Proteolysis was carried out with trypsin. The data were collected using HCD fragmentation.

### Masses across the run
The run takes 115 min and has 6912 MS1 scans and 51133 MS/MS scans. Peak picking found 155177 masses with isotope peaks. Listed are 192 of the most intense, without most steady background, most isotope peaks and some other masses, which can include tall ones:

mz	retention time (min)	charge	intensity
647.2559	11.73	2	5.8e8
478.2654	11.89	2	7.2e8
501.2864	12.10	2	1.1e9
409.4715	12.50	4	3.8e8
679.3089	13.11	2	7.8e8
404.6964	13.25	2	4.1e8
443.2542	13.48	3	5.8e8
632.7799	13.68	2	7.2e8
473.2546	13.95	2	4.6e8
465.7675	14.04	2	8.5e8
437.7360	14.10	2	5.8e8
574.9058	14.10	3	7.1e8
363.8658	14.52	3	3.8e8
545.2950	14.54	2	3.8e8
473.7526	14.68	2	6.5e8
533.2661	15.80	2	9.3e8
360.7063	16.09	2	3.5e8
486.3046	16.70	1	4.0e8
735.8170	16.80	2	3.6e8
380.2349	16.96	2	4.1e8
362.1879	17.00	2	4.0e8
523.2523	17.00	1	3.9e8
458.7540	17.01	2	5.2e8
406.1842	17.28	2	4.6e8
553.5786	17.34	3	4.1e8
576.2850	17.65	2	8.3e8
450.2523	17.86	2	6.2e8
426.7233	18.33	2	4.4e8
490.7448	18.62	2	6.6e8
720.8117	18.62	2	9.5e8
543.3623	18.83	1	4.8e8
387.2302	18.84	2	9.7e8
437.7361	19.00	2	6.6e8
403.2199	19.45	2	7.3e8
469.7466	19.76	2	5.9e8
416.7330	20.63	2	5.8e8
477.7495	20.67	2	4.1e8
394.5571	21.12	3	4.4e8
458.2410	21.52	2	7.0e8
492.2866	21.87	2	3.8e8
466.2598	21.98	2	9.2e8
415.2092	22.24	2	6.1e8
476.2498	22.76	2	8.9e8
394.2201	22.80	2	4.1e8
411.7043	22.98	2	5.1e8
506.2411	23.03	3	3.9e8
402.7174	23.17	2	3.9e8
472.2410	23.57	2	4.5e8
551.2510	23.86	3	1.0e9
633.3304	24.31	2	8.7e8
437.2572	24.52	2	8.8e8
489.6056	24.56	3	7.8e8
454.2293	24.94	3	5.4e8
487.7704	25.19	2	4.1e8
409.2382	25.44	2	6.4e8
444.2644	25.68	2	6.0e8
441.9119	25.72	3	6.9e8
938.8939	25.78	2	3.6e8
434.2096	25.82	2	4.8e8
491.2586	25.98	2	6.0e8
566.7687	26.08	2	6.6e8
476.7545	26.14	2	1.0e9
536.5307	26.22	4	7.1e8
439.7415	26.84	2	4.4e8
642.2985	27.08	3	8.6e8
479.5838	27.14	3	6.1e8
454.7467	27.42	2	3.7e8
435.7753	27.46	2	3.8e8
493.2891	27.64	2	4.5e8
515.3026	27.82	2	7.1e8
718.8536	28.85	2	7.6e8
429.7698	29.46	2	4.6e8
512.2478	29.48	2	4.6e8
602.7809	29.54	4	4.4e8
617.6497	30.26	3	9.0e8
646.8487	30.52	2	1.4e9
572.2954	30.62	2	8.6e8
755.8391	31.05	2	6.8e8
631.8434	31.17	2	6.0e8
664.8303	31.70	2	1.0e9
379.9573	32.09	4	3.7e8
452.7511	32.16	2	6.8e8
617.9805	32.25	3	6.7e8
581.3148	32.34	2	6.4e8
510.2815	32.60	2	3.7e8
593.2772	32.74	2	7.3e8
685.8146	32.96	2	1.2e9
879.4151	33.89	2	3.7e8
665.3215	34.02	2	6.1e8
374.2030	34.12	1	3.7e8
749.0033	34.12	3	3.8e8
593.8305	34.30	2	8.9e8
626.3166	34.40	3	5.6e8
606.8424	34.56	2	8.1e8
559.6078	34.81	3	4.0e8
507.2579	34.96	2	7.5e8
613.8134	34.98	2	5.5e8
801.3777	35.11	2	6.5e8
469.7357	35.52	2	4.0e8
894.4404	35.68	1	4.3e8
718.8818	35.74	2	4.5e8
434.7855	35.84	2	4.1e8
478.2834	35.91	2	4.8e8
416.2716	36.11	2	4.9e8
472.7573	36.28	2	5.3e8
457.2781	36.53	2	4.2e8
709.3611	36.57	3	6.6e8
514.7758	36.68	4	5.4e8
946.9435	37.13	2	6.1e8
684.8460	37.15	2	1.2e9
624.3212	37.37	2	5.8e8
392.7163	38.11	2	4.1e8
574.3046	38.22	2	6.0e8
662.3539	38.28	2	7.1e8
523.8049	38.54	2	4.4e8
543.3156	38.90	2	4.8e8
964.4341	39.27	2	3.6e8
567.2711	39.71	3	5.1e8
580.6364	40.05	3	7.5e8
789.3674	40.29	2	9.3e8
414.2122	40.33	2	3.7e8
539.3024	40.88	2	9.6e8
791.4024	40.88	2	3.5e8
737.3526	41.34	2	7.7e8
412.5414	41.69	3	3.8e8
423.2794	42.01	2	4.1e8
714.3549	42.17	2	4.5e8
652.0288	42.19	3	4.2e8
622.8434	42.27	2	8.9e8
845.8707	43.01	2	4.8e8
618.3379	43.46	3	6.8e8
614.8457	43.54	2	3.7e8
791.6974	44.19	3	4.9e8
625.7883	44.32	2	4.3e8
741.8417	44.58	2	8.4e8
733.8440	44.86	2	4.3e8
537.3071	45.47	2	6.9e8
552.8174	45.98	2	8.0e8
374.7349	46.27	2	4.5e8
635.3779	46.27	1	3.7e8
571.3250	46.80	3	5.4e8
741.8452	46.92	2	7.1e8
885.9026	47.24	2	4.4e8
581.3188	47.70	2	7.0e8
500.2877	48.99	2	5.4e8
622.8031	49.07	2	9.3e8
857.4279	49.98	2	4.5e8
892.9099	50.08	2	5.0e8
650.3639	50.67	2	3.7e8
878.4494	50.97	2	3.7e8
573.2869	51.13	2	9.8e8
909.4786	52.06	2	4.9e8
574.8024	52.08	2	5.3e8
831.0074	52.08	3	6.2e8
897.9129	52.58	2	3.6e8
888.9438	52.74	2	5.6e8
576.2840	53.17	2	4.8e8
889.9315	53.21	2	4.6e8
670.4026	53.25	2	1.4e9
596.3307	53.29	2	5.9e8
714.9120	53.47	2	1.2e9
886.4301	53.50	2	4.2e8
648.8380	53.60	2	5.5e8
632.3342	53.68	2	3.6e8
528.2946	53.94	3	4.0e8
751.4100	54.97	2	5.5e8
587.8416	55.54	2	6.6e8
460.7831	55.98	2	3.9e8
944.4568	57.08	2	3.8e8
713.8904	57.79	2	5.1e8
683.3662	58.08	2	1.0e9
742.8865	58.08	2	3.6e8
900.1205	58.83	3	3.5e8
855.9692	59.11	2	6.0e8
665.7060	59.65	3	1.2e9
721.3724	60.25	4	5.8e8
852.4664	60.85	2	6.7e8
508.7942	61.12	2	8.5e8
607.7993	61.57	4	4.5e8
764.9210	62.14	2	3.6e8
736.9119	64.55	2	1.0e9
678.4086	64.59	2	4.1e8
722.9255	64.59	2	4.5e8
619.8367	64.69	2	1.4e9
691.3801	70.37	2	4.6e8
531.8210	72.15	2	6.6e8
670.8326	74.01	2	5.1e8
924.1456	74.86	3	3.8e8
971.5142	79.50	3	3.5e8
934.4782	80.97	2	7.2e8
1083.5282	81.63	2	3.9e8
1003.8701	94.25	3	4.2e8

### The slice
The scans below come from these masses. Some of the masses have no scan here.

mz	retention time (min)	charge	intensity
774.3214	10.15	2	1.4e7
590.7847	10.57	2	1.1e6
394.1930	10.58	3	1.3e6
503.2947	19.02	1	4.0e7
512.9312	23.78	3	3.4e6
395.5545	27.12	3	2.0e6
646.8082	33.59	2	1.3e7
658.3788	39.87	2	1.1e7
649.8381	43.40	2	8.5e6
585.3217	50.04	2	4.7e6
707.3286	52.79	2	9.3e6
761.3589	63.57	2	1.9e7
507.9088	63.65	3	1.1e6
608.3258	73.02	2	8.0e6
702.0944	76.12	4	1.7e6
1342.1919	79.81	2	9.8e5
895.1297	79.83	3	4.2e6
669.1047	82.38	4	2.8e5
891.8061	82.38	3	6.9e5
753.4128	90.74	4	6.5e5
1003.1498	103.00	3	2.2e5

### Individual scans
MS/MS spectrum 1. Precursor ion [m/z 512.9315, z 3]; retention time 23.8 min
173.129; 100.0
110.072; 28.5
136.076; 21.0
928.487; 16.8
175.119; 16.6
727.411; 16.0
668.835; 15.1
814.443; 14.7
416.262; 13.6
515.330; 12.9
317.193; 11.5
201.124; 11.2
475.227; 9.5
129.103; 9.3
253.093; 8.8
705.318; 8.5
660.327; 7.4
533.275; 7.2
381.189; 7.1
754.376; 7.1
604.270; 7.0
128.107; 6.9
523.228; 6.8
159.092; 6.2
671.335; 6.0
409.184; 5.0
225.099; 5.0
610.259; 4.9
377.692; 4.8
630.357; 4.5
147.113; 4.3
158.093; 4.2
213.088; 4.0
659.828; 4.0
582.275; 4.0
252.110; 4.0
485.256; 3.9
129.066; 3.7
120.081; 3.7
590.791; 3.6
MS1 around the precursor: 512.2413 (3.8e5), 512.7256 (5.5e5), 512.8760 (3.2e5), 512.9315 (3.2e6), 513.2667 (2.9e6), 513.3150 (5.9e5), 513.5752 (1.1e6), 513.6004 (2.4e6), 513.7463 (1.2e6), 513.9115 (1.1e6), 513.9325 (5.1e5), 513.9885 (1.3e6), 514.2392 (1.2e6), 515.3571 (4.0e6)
Ion assignments: [(173.129, "a2"), (110.072, "immonium H"), (928.487, "y9"), (175.119, "y1"), (727.411, "y7"), (668.835, "y13++"), (814.443, "y8"), (416.262, "y4"), (515.330, "y5"), (317.193, "y3"), (201.124, "b2"), (253.093, "internal DH"), (660.327, "y13-NH3++"), (533.275, "y10++"), (409.184, "internal GVDH"), (225.099, "internal DH-CO"), (630.357, "y6"), (158.093, "y1-NH3"), (213.088, "internal PD"), (659.828, "y13-H2O++"), (582.275, "y11-NH3++"), (252.110, "internal HN"), (590.791, "y11++")]
Peptide call: SIGVDHNSPDVVAAR [99%]

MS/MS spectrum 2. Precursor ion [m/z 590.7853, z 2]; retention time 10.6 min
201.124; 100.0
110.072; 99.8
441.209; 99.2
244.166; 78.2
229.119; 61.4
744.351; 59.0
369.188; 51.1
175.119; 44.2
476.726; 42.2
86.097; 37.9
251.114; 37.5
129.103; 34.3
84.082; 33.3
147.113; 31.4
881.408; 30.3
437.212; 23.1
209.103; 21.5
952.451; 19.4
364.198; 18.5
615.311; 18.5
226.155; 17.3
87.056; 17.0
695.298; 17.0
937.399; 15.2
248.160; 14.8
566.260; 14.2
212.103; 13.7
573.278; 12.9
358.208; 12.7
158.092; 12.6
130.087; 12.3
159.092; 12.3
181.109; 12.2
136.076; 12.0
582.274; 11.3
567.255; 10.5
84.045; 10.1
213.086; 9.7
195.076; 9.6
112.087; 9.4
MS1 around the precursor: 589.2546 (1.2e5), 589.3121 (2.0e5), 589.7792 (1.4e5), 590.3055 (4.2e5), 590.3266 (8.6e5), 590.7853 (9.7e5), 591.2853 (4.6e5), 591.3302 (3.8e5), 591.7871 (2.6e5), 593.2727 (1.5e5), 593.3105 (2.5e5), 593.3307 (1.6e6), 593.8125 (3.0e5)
Ion assignments: [(201.124, "a2"), (110.072, "immonium H"), (441.209, "y7++"), (244.166, "y2"), (229.119, "b2"), (744.351, "y6"), (476.726, "y8++"), (86.097, "immonium L/I"), (129.103, "y1-H2O"), (84.082, "immonium K-NH3"), (147.113, "y1"), (881.408, "y7"), (437.212, "b4"), (209.103, "internal AH"), (952.451, "y8"), (615.311, "y5"), (226.155, "y2-H2O"), (87.056, "immonium N"), (695.298, "b6"), (937.399, "b8"), (566.260, "b5"), (212.103, "internal NP"), (358.208, "y3"), (130.087, "y1-NH3"), (181.109, "internal AH-CO"), (582.274, "prec-NH3++"), (84.045, "immonium E-H2O")]
Peptide call: DLAHEEQNPK [99%]

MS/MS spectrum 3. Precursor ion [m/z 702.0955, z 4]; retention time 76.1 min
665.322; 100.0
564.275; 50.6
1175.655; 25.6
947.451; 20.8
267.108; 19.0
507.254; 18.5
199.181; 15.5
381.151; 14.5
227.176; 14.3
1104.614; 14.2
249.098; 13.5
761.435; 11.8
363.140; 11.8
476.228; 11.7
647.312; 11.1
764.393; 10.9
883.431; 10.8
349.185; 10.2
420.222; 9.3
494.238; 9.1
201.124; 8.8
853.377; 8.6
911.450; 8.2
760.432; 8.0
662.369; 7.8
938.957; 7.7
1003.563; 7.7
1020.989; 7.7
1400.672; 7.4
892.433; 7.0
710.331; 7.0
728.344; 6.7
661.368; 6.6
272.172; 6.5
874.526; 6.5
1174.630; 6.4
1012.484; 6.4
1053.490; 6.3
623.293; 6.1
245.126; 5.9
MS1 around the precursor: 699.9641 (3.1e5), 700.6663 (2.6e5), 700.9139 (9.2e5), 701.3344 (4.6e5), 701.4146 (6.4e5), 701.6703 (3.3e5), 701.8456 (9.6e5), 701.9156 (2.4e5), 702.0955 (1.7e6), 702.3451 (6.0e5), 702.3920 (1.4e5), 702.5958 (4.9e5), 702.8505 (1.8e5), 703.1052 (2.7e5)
Ion assignments: [(665.322, "y7"), (564.275, "y6"), (947.451, "b16++"), (267.108, "b2"), (507.254, "y5"), (381.151, "b3"), (249.098, "b2-H2O"), (363.140, "b3-H2O"), (476.228, "b4-H2O"), (647.312, "y7-H2O"), (764.393, "y8"), (883.431, "b15++"), (349.185, "y3"), (420.222, "y4"), (494.238, "b4"), (201.124, "internal SL"), (911.450, "y9"), (938.957, "y17++"), (1020.989, "b17++"), (892.433, "y24+++"), (710.331, "b6-H2O"), (728.344, "b6"), (1012.484, "b17-NH3++"), (623.293, "b5-H2O"), (245.126, "y2-NH3")]
Peptide call: EHNLFSLSIDTEHLEQFVTGSASSR as its M+1 isotope [99%]

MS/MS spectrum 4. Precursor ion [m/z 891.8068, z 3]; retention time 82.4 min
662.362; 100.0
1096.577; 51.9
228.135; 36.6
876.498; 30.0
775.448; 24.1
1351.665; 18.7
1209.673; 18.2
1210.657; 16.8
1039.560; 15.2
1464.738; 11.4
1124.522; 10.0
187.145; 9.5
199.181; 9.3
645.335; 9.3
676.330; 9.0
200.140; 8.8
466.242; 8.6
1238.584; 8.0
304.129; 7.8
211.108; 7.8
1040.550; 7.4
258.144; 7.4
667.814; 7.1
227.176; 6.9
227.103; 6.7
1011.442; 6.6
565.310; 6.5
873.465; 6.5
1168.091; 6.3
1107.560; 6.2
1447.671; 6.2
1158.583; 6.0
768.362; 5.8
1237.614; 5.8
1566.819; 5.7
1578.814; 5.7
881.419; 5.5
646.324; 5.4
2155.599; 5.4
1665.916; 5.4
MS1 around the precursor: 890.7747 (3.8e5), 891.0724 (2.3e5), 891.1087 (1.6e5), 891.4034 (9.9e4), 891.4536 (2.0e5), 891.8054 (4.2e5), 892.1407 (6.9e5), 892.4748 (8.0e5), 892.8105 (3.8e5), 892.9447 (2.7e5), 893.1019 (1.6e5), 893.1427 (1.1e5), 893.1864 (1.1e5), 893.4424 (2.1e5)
Ion assignments: [(662.362, "y6"), (1096.577, "y10"), (228.135, "b2"), (876.498, "y8"), (775.448, "y7"), (1209.673, "y11"), (1039.560, "y9"), (1464.738, "b13"), (199.181, "internal IL-CO"), (645.335, "y6-NH3"), (676.330, "b12++"), (200.140, "a2"), (466.242, "y4"), (211.108, "b2-NH3"), (667.814, "b12-NH3++"), (227.176, "internal IL"), (565.310, "y5"), (1168.091, "b22-NH3++"), (1158.583, "y21-NH3++"), (1566.819, "y14")]
Peptide call: ININTIDSHVDEILGYTLPVGSFR [99%]

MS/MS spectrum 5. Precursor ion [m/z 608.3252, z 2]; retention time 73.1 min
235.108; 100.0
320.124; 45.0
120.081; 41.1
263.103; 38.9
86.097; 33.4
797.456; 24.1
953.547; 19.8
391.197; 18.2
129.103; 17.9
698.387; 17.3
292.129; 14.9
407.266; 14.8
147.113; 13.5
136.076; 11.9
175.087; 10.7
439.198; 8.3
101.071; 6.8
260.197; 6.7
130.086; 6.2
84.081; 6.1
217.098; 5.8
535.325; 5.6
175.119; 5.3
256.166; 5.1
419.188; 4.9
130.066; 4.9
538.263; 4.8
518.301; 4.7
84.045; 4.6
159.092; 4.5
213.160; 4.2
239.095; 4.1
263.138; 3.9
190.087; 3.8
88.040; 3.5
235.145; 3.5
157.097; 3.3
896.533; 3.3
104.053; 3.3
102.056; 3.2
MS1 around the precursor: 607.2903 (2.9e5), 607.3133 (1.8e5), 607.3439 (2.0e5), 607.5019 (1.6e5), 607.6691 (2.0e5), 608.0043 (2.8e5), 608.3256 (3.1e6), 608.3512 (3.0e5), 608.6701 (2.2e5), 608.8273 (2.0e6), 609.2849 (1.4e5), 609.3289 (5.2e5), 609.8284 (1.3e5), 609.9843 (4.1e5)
Ion assignments: [(235.108, "a2"), (320.124, "b3"), (120.081, "immonium F"), (263.103, "b2"), (86.097, "immonium L/I"), (797.456, "y6"), (953.547, "y8"), (391.197, "internal VYQ"), (129.103, "y1-H2O"), (698.387, "y5"), (292.129, "a3"), (407.266, "y3"), (147.113, "y1"), (136.076, "immonium Y"), (439.198, "internal YQF"), (101.071, "immonium Q"), (260.197, "y2"), (130.086, "y1-NH3"), (84.081, "immonium K-NH3"), (535.325, "y4"), (256.166, "internal GVV"), (538.263, "internal VYQF"), (518.301, "y4-NH3"), (84.045, "immonium Q-NH3"), (263.138, "internal VY"), (88.040, "a1"), (235.145, "internal VY-CO"), (157.097, "internal GV"), (896.533, "y7")]
Peptide call: DFGVVYQFLK [99%]

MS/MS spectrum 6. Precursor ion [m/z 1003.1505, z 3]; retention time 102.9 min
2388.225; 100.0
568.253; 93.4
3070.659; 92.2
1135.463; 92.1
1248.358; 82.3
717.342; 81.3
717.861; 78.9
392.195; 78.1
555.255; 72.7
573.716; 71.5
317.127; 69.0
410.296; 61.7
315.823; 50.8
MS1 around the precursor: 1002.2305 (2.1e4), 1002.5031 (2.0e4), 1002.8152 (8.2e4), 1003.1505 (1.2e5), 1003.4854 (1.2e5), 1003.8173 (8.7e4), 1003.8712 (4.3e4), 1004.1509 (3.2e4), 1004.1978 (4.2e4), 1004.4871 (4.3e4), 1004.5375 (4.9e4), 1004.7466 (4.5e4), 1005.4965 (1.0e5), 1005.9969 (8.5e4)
Ion assignments: [(568.253, "b6"), (392.195, "y3"), (555.255, "y4"), (317.127, "b3")]
Peptide call: GVC[Carbamidomethyl]GPPPPSGSAVAQAILNVMDGFEYNMK as its M+1 isotope [55%]

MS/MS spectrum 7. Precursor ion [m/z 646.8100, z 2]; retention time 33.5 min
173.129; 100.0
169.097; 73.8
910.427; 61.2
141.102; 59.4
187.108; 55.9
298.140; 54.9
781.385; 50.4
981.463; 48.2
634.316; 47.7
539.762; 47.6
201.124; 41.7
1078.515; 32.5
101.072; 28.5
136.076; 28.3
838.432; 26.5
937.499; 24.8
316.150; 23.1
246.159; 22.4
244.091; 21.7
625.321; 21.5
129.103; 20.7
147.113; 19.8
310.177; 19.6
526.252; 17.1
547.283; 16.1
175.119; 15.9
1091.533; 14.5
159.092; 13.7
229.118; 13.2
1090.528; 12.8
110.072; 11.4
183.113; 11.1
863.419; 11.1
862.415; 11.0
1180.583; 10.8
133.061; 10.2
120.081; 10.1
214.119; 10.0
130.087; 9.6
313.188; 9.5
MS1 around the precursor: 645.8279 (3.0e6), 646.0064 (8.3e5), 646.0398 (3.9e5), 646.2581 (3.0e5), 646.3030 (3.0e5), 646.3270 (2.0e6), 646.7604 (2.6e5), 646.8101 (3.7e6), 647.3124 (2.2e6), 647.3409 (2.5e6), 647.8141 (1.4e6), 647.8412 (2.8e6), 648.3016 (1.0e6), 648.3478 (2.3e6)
Ion assignments: [(910.427, "y8"), (187.108, "a2"), (298.140, "internal PAE"), (781.385, "y7"), (981.463, "y9"), (634.316, "y6"), (539.762, "y10++"), (1078.515, "y10"), (246.159, "y2"), (547.283, "y5"), (175.119, "y1"), (120.081, "immonium F")]
Peptide call: DVPAEFSTAEAR [99%]

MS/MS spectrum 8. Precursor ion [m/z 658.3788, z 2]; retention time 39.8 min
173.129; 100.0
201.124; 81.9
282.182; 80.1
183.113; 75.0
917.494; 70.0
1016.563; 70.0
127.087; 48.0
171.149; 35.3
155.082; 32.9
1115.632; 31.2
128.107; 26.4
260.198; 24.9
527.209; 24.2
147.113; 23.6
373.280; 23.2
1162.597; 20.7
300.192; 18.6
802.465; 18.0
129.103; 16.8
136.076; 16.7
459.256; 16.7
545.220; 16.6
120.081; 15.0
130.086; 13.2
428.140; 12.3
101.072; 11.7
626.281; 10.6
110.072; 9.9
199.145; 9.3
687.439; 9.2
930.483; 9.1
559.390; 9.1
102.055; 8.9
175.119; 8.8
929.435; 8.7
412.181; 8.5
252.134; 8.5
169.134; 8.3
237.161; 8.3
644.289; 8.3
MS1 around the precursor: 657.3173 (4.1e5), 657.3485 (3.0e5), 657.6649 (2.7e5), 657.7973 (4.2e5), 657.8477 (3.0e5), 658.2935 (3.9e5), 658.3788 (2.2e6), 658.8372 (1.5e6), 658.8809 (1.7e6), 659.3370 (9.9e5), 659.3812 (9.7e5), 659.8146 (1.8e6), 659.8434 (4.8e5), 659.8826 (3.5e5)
Ion assignments: [(173.129, "a2"), (201.124, "b2"), (282.182, "b3-H2O"), (183.113, "b2-H2O"), (917.494, "y8"), (1016.563, "y9"), (171.149, "internal VV-CO"), (1115.632, "y10"), (260.198, "y2"), (147.113, "y1"), (373.280, "y3"), (300.192, "b3"), (802.465, "y7"), (129.103, "y1-H2O"), (459.256, "y8++"), (130.086, "y1-NH3"), (101.072, "immonium Q"), (199.145, "internal VV"), (687.439, "y6")]
Peptide call: VTVVDDQSVILK [99%]

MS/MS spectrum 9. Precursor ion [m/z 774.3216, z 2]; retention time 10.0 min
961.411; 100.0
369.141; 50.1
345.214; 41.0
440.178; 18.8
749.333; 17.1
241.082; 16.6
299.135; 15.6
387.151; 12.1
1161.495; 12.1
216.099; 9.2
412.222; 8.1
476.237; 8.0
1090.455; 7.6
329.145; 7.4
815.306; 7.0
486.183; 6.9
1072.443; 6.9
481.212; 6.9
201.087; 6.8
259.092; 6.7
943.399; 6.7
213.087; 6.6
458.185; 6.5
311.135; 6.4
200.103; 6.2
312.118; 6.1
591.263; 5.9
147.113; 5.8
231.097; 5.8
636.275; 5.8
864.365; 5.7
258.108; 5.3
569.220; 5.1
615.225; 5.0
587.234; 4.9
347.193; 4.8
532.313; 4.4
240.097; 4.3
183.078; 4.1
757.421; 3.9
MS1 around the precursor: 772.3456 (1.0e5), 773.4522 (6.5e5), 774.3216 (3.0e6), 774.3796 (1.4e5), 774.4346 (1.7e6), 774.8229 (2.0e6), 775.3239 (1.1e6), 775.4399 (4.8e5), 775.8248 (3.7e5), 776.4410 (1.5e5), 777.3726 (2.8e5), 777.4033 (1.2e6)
Ion assignments: [(961.411, "y9"), (369.141, "b3-H2O"), (440.178, "b4-H2O"), (749.333, "y7"), (241.082, "b2-H2O"), (387.151, "b3"), (1161.495, "y11"), (476.237, "y4"), (1090.455, "y10"), (329.145, "internal EQA"), (486.183, "internal PDGTD"), (1072.443, "y10-H2O"), (481.212, "y9++"), (201.087, "internal AE"), (259.092, "b2"), (943.399, "y9-H2O"), (213.087, "internal PD"), (458.185, "b4"), (311.135, "internal EQA-H2O"), (200.103, "internal QA"), (591.263, "y5"), (147.113, "y1"), (231.097, "a2"), (636.275, "y12-H2O++"), (864.365, "y8"), (258.108, "internal EQ"), (569.220, "b5-H2O"), (615.225, "internal PDGTDE"), (587.234, "b5"), (347.193, "y3"), (240.097, "internal EQ-H2O"), (183.078, "internal AE-H2O")]
Peptide call: EEQAEPDGTDEAEK [99%]

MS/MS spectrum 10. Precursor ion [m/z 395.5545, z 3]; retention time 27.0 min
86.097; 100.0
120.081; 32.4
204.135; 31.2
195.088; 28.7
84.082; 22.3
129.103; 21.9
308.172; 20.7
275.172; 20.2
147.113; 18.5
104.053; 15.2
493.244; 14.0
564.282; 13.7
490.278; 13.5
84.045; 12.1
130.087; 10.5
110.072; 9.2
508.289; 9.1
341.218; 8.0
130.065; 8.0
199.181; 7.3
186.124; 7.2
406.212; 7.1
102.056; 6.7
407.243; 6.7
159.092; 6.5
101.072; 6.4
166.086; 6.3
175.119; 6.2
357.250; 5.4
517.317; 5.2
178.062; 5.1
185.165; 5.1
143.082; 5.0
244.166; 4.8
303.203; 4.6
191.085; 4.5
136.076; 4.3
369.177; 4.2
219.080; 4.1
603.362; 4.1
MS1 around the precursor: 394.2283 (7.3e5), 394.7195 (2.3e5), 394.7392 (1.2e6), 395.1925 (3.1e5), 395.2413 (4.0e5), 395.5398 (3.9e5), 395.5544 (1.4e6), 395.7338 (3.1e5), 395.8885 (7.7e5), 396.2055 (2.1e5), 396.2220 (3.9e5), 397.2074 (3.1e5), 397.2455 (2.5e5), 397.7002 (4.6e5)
Ion assignments: [(86.097, "immonium L/I"), (204.135, "y2"), (195.088, "b2"), (84.082, "immonium K-NH3"), (129.103, "y1-H2O"), (308.172, "b3"), (275.172, "y3"), (147.113, "y1"), (104.053, "immonium M"), (493.244, "y5"), (564.282, "y6"), (490.278, "b5-H2O"), (130.087, "y1-NH3"), (110.072, "immonium H"), (508.289, "b5"), (186.124, "y2-H2O"), (406.212, "y4"), (407.243, "b4"), (191.085, "internal SM-CO"), (219.080, "internal SM"), (603.362, "b6-H2O")]
Peptide call: GHIVTIASMAGK [60%] / GHLVTIASMAGK [35%]
Mass alone cannot separate the I and L versions.

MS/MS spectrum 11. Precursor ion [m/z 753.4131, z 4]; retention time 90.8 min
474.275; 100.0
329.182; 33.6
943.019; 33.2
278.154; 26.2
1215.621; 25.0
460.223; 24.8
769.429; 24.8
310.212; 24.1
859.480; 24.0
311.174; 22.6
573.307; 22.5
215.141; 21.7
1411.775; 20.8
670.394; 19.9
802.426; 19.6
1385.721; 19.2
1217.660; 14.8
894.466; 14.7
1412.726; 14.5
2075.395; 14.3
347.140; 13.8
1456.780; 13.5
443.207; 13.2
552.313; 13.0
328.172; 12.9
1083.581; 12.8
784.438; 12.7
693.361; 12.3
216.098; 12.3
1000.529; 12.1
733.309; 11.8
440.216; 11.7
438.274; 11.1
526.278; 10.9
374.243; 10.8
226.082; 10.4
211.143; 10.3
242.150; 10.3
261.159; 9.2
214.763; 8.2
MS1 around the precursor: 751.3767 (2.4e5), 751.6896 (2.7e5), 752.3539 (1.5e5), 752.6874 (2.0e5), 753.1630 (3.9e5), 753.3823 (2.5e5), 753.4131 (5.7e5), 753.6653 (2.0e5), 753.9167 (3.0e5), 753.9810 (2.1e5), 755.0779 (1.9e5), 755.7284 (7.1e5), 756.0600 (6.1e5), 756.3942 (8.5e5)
Ion assignments: [(474.275, "y4"), (329.182, "b3"), (943.019, "y17++"), (278.154, "y2"), (460.223, "b4"), (769.429, "b7"), (310.212, "internal LPV"), (311.174, "b3-H2O"), (573.307, "b5"), (670.394, "y6"), (802.426, "y14++"), (347.140, "internal SQM"), (1456.780, "y13"), (328.172, "internal PVM"), (784.438, "y7"), (216.098, "internal SQ"), (1000.529, "y18++"), (438.274, "internal PVIQ"), (211.143, "internal LP"), (242.150, "internal IQ"), (261.159, "internal LF")]
Peptide call: LSQMLPVIQN[Deamidated]PALFAGLHFFNPVPVMK as its M+1 isotope [75%] / LSQMLPVIQNPALFAGLHFFNPVPVMK as its M+2 isotope [10%]
The extra dalton could be deamidation or an isotope peak.

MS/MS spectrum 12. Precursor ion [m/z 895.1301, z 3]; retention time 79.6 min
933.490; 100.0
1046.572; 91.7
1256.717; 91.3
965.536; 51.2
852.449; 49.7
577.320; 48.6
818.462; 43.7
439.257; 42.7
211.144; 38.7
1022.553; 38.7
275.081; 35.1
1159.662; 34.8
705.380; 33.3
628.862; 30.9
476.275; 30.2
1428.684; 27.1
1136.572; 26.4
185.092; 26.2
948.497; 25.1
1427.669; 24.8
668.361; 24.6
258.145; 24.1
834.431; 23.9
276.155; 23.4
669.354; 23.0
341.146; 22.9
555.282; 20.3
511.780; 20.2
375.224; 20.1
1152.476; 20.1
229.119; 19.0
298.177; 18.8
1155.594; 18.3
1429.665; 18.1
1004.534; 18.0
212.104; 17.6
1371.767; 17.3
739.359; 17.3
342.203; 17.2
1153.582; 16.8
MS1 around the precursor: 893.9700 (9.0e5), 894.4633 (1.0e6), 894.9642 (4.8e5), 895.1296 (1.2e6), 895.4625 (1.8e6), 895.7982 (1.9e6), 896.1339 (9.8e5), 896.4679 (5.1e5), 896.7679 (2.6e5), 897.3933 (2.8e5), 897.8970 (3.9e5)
Ion assignments: [(933.490, "y8"), (1046.572, "y9"), (1256.717, "y11"), (965.536, "b9"), (852.449, "b8"), (577.320, "y5"), (818.462, "y7"), (439.257, "internal PLLD"), (211.144, "internal PL"), (1022.553, "b10"), (275.081, "internal C[Carbamidomethyl]N"), (1159.662, "y10"), (705.380, "y6"), (628.862, "y11++"), (476.275, "y4"), (1428.684, "b13 iso1"), (1136.572, "b11-NH3"), (185.092, "b2"), (948.497, "b9-NH3"), (1427.669, "b13"), (668.361, "internal PENTLI"), (258.145, "y2-H2O"), (834.431, "b8-H2O"), (276.155, "y2"), (341.146, "internal PEN"), (555.282, "internal PENTL"), (375.224, "y3"), (229.119, "internal LD"), (298.177, "b3"), (1004.534, "b10-H2O"), (212.104, "internal NP"), (739.359, "b7"), (342.203, "internal LLD"), (1153.582, "b11")]
Peptide call: SPLPENTLIGMC[Carbamidomethyl]NPLLDIQTTVEK [99%]

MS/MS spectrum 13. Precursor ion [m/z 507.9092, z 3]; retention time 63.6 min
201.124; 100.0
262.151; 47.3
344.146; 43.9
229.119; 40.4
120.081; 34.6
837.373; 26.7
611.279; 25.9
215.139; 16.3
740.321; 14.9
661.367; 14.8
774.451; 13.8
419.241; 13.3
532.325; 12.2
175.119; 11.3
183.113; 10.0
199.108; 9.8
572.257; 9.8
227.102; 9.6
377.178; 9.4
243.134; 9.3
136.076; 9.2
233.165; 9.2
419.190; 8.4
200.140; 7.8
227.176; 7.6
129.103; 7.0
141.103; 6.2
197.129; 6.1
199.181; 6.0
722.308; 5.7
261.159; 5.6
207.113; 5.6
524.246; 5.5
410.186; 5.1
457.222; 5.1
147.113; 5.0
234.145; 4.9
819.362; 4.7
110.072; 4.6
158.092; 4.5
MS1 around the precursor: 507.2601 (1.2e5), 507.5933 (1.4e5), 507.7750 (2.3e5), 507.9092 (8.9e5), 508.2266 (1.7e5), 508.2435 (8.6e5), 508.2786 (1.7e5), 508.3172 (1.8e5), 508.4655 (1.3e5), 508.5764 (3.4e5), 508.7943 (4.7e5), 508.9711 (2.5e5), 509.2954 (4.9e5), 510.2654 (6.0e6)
Ion assignments: [(201.124, "a2"), (262.151, "y2"), (344.146, "b3"), (229.119, "b2"), (120.081, "immonium F"), (837.373, "y7"), (611.279, "y5"), (740.321, "y6"), (175.119, "y1"), (199.108, "internal PE-CO"), (572.257, "b5"), (227.102, "internal PE"), (377.178, "y3"), (419.190, "y7++"), (722.308, "y6-H2O"), (524.246, "y4"), (410.186, "y7-H2O++"), (819.362, "y7-H2O"), (158.092, "y1-NH3")]
Peptide call: DLDLDIPESFDSR [99%]
Probable second peptide in the scan: ELLELPFR (2+, m/z 508.79): b2 243.134, y3 419.241, y4 532.325, y5 661.367, y6 774.451

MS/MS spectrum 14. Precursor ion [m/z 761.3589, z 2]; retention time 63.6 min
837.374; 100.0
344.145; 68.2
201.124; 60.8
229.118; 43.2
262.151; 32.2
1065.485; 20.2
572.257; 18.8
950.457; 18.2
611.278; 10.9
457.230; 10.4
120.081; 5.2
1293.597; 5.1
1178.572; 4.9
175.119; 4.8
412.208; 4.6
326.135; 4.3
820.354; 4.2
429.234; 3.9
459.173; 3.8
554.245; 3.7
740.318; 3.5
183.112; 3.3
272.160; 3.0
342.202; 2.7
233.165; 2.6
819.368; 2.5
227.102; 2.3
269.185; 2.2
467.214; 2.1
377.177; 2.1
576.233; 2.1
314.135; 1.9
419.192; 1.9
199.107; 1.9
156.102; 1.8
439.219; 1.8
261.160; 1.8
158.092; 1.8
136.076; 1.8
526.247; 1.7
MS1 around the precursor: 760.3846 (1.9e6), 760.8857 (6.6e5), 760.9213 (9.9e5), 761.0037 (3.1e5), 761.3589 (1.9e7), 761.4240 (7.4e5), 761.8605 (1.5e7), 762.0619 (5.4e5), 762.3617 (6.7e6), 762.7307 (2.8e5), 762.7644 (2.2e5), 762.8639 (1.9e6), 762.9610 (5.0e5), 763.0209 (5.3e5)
Same neutral mass as scan 13, at another charge and at about the same time. Shared peaks include scan 13's b5, y1, y2, y3, y5, y6, y7 and y7++.
Ion assignments: [(837.374, "y7"), (344.145, "b3"), (201.124, "a2"), (229.118, "b2"), (262.151, "y2"), (1065.485, "y9"), (572.257, "b5"), (950.457, "y8"), (611.278, "y5"), (457.230, "b4"), (120.081, "immonium F"), (1293.597, "y11"), (1178.572, "y10"), (175.119, "y1"), (326.135, "b3-H2O"), (820.354, "y7-NH3"), (429.234, "a4"), (554.245, "b5-H2O"), (740.318, "y6"), (342.202, "internal LDL"), (819.368, "y7-H2O"), (227.102, "internal PE"), (467.214, "y8-NH3++"), (377.177, "y3"), (576.233, "internal PESFD"), (314.135, "internal PES"), (419.192, "y7++"), (199.107, "internal PE-CO"), (439.219, "b4-H2O"), (158.092, "y1-NH3")]
Peptide call: DLDLDIPESFDSR [99%]

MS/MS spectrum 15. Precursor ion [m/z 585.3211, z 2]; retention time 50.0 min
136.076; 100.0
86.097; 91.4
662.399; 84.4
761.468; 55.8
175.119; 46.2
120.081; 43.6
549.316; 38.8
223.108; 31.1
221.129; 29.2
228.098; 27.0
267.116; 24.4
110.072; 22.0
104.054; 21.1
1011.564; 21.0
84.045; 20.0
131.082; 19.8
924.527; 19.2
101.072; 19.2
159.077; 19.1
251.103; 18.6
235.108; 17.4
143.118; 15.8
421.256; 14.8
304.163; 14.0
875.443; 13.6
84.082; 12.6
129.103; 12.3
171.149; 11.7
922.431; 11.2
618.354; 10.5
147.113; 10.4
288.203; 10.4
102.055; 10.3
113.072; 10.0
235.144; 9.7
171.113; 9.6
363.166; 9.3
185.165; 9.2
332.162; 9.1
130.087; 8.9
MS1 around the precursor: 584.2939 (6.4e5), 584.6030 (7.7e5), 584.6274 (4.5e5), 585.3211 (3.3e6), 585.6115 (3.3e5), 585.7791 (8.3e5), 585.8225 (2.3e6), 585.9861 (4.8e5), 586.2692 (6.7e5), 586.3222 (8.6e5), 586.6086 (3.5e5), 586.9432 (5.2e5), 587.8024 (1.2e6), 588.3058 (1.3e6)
Ion assignments: [(136.076, "immonium Y"), (86.097, "immonium L/I"), (662.399, "y5"), (761.468, "y6"), (175.119, "y1"), (120.081, "immonium F"), (549.316, "y4"), (223.108, "internal SY-CO"), (228.098, "b3-H2O"), (1011.564, "y8"), (84.045, "immonium Q-NH3"), (131.082, "a2"), (924.527, "y7"), (101.072, "immonium Q"), (159.077, "b2"), (251.103, "internal SY"), (421.256, "y3")]
Peptide call: ASSYVLQFVR [99%]

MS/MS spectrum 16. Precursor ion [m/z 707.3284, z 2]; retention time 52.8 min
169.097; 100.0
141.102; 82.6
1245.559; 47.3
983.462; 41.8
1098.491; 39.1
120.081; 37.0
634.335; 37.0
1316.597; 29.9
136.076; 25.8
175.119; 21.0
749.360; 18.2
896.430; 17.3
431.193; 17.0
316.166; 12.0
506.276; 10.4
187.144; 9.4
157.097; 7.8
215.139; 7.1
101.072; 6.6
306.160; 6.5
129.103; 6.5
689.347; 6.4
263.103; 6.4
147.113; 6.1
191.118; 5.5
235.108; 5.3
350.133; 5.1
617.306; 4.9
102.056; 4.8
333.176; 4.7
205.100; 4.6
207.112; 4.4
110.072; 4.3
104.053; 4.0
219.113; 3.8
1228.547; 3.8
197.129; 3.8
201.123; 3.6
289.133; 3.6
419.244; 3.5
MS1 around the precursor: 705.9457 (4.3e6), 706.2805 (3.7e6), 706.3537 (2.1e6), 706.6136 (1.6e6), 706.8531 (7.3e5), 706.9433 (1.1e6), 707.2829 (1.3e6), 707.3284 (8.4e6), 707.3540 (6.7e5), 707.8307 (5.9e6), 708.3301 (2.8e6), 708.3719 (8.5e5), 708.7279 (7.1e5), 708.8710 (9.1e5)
Ion assignments: [(169.097, "b2"), (141.102, "a2"), (1245.559, "y10"), (983.462, "y8"), (1098.491, "y9"), (120.081, "immonium F"), (634.335, "y5"), (1316.597, "y11"), (175.119, "y1"), (749.360, "y6"), (896.430, "y7"), (431.193, "b4"), (316.166, "b3"), (506.276, "y4"), (101.072, "immonium Q"), (306.160, "y2"), (263.103, "internal FD"), (191.118, "internal AF-CO"), (235.108, "internal SF"), (350.133, "internal FDS"), (617.306, "y5-NH3"), (207.112, "internal SF-CO"), (104.053, "immonium M"), (219.113, "internal AF"), (201.123, "internal SI"), (289.133, "y2-NH3"), (419.244, "y3")]
Peptide call: PAFDSFDQSIMR [99%]

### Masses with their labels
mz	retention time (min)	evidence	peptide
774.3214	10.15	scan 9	EEQAEPDGTDEAEK
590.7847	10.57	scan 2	DLAHEEQNPK
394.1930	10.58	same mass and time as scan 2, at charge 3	DLAHEEQNPK
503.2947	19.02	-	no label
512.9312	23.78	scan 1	SIGVDHNSPDVVAAR
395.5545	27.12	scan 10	GHIVTIASMAGK (I or L uncertain)
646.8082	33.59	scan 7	DVPAEFSTAEAR
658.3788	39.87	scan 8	VTVVDDQSVILK
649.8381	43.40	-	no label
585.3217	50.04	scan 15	ASSYVLQFVR
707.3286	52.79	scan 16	PAFDSFDQSIMR
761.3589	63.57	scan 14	DLDLDIPESFDSR
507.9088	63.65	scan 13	DLDLDIPESFDSR
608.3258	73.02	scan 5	DFGVVYQFLK
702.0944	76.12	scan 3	EHNLFSLSIDTEHLEQFVTGSASSR as its M+1 isotope
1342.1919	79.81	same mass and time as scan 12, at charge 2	SPLPENTLIGMC[Carbamidomethyl]NPLLDIQTTVEK
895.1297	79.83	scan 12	SPLPENTLIGMC[Carbamidomethyl]NPLLDIQTTVEK
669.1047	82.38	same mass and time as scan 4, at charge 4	ININTIDSHVDEILGYTLPVGSFR
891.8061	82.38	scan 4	ININTIDSHVDEILGYTLPVGSFR
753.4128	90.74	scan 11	LSQMLPVIQN[Deamidated]PALFAGLHFFNPVPVMK as its M+1 isotope (uncertain)
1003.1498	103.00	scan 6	GVC[Carbamidomethyl]GPPPPSGSAVAQAILNVMDGFEYNMK as its M+1 isotope (uncertain)